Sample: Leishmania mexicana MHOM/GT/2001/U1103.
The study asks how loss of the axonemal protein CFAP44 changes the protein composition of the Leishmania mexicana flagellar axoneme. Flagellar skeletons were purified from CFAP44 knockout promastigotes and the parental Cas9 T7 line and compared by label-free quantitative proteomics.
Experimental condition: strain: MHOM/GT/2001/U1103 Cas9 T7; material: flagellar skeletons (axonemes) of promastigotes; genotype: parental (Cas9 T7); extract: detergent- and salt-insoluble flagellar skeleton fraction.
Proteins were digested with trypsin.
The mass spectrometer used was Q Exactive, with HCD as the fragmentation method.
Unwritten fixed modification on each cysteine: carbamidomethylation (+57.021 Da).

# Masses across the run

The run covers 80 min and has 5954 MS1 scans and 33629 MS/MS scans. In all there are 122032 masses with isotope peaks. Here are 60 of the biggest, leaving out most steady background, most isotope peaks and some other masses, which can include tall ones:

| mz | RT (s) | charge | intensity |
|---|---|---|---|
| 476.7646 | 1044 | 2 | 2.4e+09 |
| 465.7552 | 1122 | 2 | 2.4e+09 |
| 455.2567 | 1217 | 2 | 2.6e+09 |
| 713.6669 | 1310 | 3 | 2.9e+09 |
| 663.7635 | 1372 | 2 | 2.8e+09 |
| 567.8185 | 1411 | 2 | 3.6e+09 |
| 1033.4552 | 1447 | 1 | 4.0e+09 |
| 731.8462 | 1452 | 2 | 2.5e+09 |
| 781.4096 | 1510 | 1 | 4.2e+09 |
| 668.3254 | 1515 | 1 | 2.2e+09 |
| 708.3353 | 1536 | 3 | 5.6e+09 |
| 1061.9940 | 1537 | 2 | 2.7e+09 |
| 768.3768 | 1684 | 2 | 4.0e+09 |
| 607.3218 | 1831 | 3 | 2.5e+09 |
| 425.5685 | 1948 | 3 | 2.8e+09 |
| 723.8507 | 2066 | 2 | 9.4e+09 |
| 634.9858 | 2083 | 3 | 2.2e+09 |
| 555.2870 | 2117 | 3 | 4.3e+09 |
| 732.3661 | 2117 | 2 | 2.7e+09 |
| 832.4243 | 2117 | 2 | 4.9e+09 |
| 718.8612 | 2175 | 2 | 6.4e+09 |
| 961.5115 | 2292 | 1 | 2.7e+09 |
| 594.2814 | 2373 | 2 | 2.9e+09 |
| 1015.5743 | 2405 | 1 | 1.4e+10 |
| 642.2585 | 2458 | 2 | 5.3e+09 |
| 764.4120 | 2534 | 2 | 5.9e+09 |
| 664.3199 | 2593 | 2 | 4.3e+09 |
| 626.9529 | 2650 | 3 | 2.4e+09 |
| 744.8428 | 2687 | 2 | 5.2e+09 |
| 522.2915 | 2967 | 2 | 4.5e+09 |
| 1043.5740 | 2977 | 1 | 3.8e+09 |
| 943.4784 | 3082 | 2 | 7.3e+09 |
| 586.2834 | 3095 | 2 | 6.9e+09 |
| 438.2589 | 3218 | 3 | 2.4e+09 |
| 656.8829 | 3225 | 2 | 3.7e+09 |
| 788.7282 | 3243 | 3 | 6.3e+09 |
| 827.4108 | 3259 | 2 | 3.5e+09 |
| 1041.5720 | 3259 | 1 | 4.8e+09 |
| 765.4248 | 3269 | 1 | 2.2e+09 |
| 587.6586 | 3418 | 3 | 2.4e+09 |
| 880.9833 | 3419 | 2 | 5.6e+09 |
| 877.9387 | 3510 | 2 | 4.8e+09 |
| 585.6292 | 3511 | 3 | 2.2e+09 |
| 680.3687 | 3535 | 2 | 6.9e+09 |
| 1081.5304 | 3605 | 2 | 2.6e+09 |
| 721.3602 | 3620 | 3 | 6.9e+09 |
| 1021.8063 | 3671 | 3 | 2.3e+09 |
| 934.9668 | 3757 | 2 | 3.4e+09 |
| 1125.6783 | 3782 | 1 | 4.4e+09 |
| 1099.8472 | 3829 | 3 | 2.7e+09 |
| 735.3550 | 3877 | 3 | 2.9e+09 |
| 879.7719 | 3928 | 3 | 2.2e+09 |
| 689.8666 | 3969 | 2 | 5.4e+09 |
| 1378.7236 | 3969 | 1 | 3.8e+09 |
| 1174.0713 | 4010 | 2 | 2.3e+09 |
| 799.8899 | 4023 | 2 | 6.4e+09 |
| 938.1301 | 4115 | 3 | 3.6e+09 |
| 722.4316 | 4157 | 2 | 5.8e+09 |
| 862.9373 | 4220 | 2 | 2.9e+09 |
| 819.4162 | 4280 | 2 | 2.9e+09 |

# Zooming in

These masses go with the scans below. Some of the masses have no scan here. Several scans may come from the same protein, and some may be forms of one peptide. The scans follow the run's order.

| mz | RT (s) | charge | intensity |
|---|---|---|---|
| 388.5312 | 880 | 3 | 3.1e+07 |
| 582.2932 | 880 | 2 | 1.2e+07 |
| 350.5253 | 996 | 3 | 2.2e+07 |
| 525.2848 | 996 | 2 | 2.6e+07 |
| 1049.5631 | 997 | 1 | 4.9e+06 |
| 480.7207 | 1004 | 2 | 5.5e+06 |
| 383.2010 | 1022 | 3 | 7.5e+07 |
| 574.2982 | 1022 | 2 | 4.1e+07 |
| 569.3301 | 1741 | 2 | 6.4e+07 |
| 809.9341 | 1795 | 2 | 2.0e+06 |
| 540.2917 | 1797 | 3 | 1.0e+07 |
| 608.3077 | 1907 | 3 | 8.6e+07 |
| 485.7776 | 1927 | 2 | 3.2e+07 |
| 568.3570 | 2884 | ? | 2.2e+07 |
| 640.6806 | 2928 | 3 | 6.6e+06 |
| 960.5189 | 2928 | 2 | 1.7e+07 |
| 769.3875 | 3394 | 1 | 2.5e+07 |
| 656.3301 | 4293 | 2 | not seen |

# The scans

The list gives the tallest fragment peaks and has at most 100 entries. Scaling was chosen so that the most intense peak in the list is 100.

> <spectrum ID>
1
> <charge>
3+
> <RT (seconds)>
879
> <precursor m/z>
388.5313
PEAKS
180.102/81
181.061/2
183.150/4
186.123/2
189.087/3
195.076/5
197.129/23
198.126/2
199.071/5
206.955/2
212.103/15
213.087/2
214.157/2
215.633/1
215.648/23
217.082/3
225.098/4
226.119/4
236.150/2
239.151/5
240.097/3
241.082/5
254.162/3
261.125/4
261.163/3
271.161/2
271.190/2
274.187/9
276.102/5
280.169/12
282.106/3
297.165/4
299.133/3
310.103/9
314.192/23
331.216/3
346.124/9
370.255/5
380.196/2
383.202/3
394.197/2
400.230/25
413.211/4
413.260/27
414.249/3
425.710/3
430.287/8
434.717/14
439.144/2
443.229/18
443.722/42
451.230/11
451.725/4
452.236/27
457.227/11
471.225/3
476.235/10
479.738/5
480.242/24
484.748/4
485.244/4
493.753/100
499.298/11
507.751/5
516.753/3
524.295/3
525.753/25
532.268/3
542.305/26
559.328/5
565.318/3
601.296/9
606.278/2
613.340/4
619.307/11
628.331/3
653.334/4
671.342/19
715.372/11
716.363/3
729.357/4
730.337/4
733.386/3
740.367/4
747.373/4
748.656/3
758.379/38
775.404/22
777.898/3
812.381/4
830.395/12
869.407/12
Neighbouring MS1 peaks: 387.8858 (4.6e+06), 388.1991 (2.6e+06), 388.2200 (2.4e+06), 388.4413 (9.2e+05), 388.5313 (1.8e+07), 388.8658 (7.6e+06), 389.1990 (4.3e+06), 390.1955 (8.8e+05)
Match: IM[Oxidation]QSEEVRR (near certain)
From: Ribosomal protein L1a (LMXM_08_29_1090, E9ALW4)
What each peak is: 197.129 -> b2-64; 215.648 -> y3^2; 261.125 -> b2; 271.161 -> y4-18^2; 280.169 -> y4^2; 314.192 -> y2-17; 331.216 -> y2; 346.124 -> int SEE; 413.260 -> y3-17; 430.287 -> y3; 443.229 -> y7-18^2; 443.722 -> y7-17^2; 452.236 -> y7^2; 493.753 -> y8-64^2; 516.753 -> y8-18^2; 525.753 -> y8^2; 542.305 -> y4-17; 559.328 -> y4; 671.342 -> y5-17; 758.379 -> y6-17; 775.404 -> y6

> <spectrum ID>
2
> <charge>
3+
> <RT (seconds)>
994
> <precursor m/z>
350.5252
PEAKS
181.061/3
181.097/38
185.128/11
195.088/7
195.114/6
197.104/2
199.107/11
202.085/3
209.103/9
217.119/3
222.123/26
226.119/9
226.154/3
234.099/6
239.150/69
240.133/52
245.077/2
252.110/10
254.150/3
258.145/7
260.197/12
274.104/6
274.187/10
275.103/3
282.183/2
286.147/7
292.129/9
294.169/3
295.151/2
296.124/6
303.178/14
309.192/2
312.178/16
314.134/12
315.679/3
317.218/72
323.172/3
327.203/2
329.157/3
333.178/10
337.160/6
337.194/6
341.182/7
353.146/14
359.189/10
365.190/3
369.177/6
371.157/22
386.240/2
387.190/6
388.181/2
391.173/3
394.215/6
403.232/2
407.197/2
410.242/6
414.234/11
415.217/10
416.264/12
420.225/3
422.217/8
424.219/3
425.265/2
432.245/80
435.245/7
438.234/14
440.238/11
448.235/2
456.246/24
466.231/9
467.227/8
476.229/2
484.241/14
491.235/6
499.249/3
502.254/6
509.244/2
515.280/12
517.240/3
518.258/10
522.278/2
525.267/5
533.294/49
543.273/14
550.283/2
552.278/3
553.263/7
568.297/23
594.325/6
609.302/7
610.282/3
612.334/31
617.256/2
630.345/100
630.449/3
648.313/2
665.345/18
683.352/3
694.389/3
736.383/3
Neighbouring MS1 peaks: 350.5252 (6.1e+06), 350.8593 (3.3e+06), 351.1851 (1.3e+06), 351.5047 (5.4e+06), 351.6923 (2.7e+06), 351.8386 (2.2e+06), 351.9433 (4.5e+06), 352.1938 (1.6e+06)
Match: YQKPTN[Deamidated]GIK (near certain)
From: Ribosomal protein L1a (LMXM_08_29_1090, E9ALW4)
What each peak is: 258.145 -> y5-18^2; 260.197 -> y2; 274.104 -> int TN[Deamidated]G; 275.103 -> b2-17; 292.129 -> b2; 296.124 -> int PTN[Deamidated]-18; 309.192 -> int KPT-18; 314.134 -> int PTN[Deamidated]; 315.679 -> y6^2; 317.218 -> y3; 327.203 -> int KPT; 371.157 -> int PTN[Deamidated]G; 387.190 -> int TN[Deamidated]GI; 414.234 -> y4-18; 415.217 -> y4-17; 420.225 -> b3; 432.245 -> y4; 484.241 -> int PTN[Deamidated]GI; 515.280 -> y5-18; 533.294 -> y5; 612.334 -> y6-18; 630.345 -> y6

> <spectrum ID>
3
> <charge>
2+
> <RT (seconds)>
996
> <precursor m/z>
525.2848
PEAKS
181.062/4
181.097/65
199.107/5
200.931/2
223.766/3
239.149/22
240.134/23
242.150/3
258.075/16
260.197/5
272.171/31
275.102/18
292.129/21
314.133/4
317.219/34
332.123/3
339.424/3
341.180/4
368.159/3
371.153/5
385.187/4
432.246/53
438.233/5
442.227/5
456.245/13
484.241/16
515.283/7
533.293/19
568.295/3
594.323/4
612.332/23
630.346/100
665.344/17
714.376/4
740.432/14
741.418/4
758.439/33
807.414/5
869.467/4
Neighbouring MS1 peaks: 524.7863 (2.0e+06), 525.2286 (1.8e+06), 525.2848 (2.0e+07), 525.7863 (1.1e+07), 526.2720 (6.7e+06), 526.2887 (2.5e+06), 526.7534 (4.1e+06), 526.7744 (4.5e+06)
Same neutral mass as scan 2, at another charge and at about the same time. Recurring here: that scan's b2, y2, y3, y4, y5 and y6.
Match: YQKPTN[Deamidated]GIK (near certain)
From: Ribosomal protein L1a (LMXM_08_29_1090, E9ALW4)
What each peak is: 181.097 -> int PT-18; 199.107 -> int PT; 260.197 -> y2; 275.102 -> b2-17; 292.129 -> b2; 314.133 -> int PTN[Deamidated]; 317.219 -> y3; 371.153 -> int PTN[Deamidated]G; 432.246 -> y4; 442.227 -> int KPTN[Deamidated]; 484.241 -> int PTN[Deamidated]GI; 515.283 -> y5-18; 533.293 -> y5; 612.332 -> y6-18; 630.346 -> y6; 740.432 -> y7-18; 741.418 -> y7-17; 758.439 -> y7; 869.467 -> y8-17

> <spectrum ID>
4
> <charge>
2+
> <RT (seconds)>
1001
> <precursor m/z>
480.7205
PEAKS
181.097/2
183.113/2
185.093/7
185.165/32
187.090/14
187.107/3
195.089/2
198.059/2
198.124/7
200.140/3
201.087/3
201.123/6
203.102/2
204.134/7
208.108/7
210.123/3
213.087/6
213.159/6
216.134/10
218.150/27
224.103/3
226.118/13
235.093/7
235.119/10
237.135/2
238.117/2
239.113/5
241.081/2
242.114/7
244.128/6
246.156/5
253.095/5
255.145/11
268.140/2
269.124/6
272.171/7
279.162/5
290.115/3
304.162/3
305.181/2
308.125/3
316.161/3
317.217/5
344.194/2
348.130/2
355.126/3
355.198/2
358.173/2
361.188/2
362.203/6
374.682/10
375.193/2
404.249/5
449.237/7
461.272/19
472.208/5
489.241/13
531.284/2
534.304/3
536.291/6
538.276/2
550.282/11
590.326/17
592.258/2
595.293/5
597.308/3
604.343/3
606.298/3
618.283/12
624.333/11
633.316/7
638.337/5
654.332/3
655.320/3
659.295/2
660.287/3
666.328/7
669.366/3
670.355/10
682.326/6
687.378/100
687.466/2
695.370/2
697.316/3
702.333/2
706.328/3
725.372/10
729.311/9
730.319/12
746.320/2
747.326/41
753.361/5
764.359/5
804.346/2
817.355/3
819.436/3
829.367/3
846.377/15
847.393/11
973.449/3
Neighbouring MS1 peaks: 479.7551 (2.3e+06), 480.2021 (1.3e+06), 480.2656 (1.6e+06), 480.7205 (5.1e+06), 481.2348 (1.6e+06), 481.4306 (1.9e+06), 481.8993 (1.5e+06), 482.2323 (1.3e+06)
Match: GPSTEQEGR (toss-up)
From: Uncharacterized protein (LMXM_18_0970, E9ARN4), if the peptide is right
What each peak is: 224.103 -> b3-18; 242.114 -> b3; 361.188 -> y3; 472.208 -> b5; 489.241 -> y4; 618.283 -> y5; 729.311 -> b7
Probably co-isolated: MM[Oxidation]MTSGTGK [z=2] - 204.134 -> y2; 305.181 -> y3; 362.203 -> y4; 449.237 -> y5; 550.282 -> y6

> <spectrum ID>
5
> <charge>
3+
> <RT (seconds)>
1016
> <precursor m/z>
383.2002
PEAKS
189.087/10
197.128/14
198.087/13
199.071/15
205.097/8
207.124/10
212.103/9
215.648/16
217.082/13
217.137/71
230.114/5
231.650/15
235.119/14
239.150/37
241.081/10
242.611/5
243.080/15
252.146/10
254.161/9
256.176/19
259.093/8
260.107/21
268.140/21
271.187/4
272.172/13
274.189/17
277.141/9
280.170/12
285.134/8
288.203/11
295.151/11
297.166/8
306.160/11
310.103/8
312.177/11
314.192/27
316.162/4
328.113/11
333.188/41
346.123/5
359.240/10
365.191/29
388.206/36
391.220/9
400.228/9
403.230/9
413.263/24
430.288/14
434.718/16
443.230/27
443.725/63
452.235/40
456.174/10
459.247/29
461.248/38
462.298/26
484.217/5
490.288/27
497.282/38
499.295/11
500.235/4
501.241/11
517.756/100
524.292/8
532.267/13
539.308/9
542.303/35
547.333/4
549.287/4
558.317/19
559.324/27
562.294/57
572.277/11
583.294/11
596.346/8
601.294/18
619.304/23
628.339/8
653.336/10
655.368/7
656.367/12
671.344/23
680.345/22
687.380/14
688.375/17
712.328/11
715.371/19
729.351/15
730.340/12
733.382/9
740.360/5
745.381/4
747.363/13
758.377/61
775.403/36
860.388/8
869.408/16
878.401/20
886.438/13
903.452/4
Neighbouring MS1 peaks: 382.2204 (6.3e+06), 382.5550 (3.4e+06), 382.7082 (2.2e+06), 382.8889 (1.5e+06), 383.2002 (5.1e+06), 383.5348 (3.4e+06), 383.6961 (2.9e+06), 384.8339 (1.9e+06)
Against scan 1, this peptide measures about 15.99 Da lighter. The peaks in common include that scan's y3, y3^2, y4, y4^2, y6 and y7^2. Moved by the same mass, divided by the ion's charge: scan 1's y8^2 to 517.756.
Match: IMQSEEVRR (near certain)
From: Ribosomal protein L1a (LMXM_08_29_1090, E9ALW4)
What each peak is: 215.648 -> y3^2; 217.137 -> a2; 280.170 -> y4^2; 314.192 -> y2-17; 328.113 -> int SEE-18; 346.123 -> int SEE; 388.206 -> y6^2; 413.263 -> y3-17; 430.288 -> y3; 443.230 -> y7-18^2; 443.725 -> y7-17^2; 452.235 -> y7^2; 517.756 -> y8^2; 542.303 -> y4-17; 559.324 -> y4; 671.344 -> y5-17; 688.375 -> y5; 758.377 -> y6-17; 775.403 -> y6; 886.438 -> y7-17; 903.452 -> y7

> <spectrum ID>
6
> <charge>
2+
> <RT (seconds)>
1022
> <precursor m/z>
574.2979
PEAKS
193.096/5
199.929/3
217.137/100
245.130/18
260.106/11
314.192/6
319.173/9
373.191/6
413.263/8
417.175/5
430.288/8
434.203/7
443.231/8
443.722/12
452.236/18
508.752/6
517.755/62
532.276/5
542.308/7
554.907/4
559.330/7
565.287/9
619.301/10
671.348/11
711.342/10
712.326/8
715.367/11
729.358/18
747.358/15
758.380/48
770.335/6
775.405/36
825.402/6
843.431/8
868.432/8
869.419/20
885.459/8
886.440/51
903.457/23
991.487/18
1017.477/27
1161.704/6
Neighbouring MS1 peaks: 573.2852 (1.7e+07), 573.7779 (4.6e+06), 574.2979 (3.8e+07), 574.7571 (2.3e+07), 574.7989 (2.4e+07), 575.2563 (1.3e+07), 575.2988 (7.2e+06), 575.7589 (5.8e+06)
Same neutral mass as scan 5, in a different charge state and at about the same time. The peaks in common include that scan's y3, y4, y6, y7, y7^2 and y8^2.
Match: IMQSEEVRR (near certain)
From: Ribosomal protein L1a (LMXM_08_29_1090, E9ALW4)
What each peak is: 217.137 -> a2; 245.130 -> b2; 260.106 -> int MQ; 314.192 -> y2-17; 373.191 -> b3; 413.263 -> y3-17; 430.288 -> y3; 443.231 -> y7-18^2; 443.722 -> y7-17^2; 452.236 -> y7^2; 508.752 -> y8-18^2; 517.755 -> y8^2; 542.308 -> y4-17; 559.330 -> y4; 565.287 -> precursor-18^2; 671.348 -> y5-17; 758.380 -> y6-17; 775.405 -> y6; 885.459 -> y7-18; 886.440 -> y7-17; 903.457 -> y7; 1017.477 -> y8-17

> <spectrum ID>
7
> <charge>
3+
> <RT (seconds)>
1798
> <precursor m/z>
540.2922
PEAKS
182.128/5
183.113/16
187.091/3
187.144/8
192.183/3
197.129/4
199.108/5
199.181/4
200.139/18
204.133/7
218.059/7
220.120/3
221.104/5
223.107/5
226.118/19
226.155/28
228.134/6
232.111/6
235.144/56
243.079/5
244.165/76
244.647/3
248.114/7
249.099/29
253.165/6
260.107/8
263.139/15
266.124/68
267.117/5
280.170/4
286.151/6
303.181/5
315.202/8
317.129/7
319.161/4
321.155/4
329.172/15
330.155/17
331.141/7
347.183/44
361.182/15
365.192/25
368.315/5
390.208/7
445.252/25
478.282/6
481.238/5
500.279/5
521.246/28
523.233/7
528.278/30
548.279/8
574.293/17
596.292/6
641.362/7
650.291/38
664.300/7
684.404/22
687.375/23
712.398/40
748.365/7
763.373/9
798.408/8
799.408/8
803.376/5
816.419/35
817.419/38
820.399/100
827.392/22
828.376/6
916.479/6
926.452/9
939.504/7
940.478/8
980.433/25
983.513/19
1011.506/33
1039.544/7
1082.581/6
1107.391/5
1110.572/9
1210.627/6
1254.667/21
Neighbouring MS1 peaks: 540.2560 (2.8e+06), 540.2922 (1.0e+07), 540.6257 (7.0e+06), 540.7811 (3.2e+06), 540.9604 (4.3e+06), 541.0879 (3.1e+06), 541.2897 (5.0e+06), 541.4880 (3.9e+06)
Match: HQVPSDIREEIAPK (very likely)
From: Heat shock protein HslVU, ATPase subunit HslU,putative (LMXM_15_0090, E9AQ06)
What each peak is: 226.155 -> y2-18; 244.165 -> y2; 248.114 -> b2-18; 249.099 -> b2-17; 266.124 -> b2; 315.202 -> y3; 347.183 -> b3-18; 365.192 -> b3; 478.282 -> y8^2; 528.278 -> int IREE; 596.292 -> b10^2; 664.300 -> b6; 1254.667 -> y11
Probably co-isolated: VCGLEMSQR [z=2] - 260.107 -> b2; 317.129 -> b3; 390.208 -> y3; 521.246 -> y4; 650.291 -> y5; 763.373 -> y6; 820.399 -> y7; 980.433 -> y8

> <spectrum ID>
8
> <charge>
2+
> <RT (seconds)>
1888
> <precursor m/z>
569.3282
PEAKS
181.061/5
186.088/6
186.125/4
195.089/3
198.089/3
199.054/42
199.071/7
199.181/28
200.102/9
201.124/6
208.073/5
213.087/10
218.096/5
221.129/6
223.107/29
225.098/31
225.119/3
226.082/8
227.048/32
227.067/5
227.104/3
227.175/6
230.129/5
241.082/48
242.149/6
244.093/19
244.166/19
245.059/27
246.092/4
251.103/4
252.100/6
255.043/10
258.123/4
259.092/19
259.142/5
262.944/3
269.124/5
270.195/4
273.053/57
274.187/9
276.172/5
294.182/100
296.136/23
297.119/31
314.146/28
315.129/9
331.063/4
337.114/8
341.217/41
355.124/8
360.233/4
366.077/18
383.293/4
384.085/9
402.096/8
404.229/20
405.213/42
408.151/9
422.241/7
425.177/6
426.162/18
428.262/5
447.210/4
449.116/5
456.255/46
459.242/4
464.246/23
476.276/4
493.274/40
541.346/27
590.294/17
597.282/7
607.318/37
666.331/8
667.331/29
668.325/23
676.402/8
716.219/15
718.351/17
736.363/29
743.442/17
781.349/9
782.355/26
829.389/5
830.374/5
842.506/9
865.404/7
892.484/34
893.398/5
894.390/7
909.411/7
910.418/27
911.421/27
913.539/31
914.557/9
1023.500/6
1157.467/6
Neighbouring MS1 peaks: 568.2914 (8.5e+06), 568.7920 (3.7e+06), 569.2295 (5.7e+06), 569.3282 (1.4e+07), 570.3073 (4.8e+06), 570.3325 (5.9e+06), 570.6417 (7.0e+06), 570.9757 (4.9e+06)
Match: unknown

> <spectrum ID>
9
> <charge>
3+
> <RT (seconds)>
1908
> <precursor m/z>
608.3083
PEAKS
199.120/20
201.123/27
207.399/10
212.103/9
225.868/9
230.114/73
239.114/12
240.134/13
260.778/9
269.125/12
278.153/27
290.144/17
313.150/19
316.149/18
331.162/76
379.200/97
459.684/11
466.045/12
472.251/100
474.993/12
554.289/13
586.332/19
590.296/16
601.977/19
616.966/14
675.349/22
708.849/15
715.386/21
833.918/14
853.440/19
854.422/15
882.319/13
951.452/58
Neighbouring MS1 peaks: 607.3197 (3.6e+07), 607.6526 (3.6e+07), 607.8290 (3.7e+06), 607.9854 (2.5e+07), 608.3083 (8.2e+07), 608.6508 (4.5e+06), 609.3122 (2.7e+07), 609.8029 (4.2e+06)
Match: no confident match

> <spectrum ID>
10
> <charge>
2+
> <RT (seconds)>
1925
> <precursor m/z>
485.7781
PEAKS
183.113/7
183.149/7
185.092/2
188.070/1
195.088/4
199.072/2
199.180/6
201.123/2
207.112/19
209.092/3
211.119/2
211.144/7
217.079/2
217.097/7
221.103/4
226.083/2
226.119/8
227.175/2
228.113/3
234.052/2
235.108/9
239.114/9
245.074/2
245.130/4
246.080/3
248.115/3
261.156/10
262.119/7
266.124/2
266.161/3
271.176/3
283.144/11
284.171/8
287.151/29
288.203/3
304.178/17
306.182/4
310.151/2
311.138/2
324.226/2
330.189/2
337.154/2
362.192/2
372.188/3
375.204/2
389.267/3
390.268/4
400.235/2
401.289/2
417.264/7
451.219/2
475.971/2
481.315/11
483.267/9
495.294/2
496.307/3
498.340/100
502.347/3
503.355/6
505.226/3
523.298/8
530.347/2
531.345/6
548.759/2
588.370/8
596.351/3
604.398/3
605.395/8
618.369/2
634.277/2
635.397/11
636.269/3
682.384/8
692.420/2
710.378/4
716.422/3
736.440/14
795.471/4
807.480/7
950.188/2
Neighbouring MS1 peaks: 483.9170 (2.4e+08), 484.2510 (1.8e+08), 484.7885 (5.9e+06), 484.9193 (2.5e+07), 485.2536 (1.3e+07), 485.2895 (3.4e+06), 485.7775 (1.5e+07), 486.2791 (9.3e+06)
Match: FNLIAQHK (very likely)
From: Heat shock protein HslVU, ATPase subunit HslU,putative (LMXM_15_0090, E9AQ06)
What each peak is: 262.119 -> b2; 266.161 -> y2-18; 284.171 -> y2; 375.204 -> b3; 483.267 -> y4; 596.351 -> y5

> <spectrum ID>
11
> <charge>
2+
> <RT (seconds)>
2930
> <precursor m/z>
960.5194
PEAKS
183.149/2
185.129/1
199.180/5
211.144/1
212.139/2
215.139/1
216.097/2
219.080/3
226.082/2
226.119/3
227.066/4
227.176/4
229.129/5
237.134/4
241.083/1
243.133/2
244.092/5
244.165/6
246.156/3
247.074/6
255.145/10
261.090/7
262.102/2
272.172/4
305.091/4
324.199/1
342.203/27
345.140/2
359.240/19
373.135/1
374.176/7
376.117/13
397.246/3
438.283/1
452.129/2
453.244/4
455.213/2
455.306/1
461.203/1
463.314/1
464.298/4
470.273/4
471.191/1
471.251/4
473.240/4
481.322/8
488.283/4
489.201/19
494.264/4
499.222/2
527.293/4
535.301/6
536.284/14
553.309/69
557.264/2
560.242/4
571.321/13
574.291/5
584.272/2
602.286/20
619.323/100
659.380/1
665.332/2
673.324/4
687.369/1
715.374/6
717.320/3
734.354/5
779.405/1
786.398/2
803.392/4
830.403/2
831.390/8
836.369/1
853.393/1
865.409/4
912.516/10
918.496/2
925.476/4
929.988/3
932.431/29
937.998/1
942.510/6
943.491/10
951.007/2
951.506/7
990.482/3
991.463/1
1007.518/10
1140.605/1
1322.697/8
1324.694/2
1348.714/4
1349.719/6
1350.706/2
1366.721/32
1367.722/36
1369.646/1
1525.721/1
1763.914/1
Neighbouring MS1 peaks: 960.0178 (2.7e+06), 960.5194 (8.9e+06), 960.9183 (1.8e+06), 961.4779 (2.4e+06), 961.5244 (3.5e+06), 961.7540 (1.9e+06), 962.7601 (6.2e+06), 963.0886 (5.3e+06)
Match: RPIADPELDIVETPTPR at M+1 (very likely)
From: Kinesin-like protein (LMXM_24_0640, E9AWQ4)
What each peak is: 237.134 -> b2-17; 255.145 -> y2-17; 272.172 -> y2; 342.203 -> int LDI; 438.283 -> b4; 453.244 -> y4-17; 455.213 -> int DPEL; 470.273 -> y4; 494.264 -> int PIADP; 535.301 -> b5-18; 536.284 -> b5-17; 553.309 -> b5; 571.321 -> y5; 779.405 -> b7; 912.516 -> y8; 951.007 -> precursor-18^2; 951.506 -> precursor-17^2; 990.482 -> b9-17; 1007.518 -> b9; 1348.714 -> b12; 1349.719 -> b12 13C; 1366.721 -> y12; 1367.722 -> y12 13C

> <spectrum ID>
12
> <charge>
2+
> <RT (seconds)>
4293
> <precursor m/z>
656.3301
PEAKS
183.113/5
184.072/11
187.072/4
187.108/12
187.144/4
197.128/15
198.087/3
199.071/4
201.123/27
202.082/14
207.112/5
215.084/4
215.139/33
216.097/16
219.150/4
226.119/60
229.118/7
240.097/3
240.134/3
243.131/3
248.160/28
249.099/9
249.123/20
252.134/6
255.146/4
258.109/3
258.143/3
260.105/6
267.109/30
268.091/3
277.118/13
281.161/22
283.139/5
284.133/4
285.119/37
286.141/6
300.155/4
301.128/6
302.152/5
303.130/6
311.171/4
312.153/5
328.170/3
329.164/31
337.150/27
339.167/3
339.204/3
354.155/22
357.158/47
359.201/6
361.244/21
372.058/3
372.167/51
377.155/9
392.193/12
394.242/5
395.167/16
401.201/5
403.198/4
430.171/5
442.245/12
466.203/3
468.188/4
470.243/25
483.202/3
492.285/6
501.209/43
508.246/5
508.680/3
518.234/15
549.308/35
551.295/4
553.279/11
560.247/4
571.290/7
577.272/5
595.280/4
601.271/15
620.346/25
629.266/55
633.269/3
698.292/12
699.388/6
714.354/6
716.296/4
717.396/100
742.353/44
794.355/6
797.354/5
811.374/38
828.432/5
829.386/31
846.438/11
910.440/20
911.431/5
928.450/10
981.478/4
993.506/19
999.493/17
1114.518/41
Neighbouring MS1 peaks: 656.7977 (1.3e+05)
Match: unidentified
A peptide near this m/z would explain some peaks: AYHEQLSVADITNSVFEPAGMLTK [z=4] - 248.160 -> y2; 361.244 -> y3; 372.167 -> b3; 492.285 -> y4; 501.209 -> b4; 549.308 -> y5; 620.346 -> y6; 629.266 -> b5; 717.396 -> y7; 742.353 -> b6; 829.386 -> b7; 846.438 -> y8; 928.450 -> b8; 993.506 -> y9; 999.493 -> b9; 1114.518 -> b10

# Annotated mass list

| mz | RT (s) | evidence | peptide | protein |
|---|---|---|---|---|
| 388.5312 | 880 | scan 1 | IM[Oxidation]QSEEVRR | Ribosomal protein L1a (E9ALW4) |
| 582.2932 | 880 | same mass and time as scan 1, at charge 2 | IM[Oxidation]QSEEVRR | Ribosomal protein L1a (E9ALW4) |
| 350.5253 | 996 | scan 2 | YQKPTN[Deamidated]GIK | Ribosomal protein L1a (E9ALW4) |
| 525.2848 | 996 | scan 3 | YQKPTN[Deamidated]GIK | Ribosomal protein L1a (E9ALW4) |
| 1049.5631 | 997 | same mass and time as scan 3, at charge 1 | YQKPTN[Deamidated]GIK | Ribosomal protein L1a (E9ALW4) |
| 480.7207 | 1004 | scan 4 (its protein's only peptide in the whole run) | GPSTEQEGR (only a guess) | Uncharacterized protein (E9ARN4), if the peptide is right (rests on one peptide) |
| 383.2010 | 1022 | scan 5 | IMQSEEVRR | Ribosomal protein L1a (E9ALW4) |
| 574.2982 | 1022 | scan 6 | IMQSEEVRR | Ribosomal protein L1a (E9ALW4) |
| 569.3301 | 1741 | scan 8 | unassigned | - |
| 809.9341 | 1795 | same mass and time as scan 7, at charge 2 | HQVPSDIREEIAPK | Heat shock protein HslVU, ATPase subunit HslU,putative (E9AQ06) |
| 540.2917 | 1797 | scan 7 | HQVPSDIREEIAPK | Heat shock protein HslVU, ATPase subunit HslU,putative (E9AQ06) |
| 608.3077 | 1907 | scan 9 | unassigned | - |
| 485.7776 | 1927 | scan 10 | FNLIAQHK | Heat shock protein HslVU, ATPase subunit HslU,putative (E9AQ06) |
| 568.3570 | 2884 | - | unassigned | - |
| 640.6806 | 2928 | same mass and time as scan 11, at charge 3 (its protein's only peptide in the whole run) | RPIADPELDIVETPTPR at M+1 | Kinesin-like protein (E9AWQ4) (rests on one peptide) |
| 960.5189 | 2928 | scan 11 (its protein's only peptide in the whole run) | RPIADPELDIVETPTPR at M+1 | Kinesin-like protein (E9AWQ4) (rests on one peptide) |
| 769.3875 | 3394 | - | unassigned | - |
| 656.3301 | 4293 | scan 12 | unassigned | - |

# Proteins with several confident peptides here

- Scans 1, 2, 3, 5 and 6: 2 peptides of Ribosomal protein L1a (LMXM_08_29_1090, E9ALW4). These scans cover residues 351-359 and 374-382 of its 434 residues.
- Scans 7 and 10: 2 peptides of Heat shock protein HslVU, ATPase subunit HslU,putative (LMXM_15_0090, E9AQ06). These scans cover residues 35-48 and 329-336 of its 423 residues.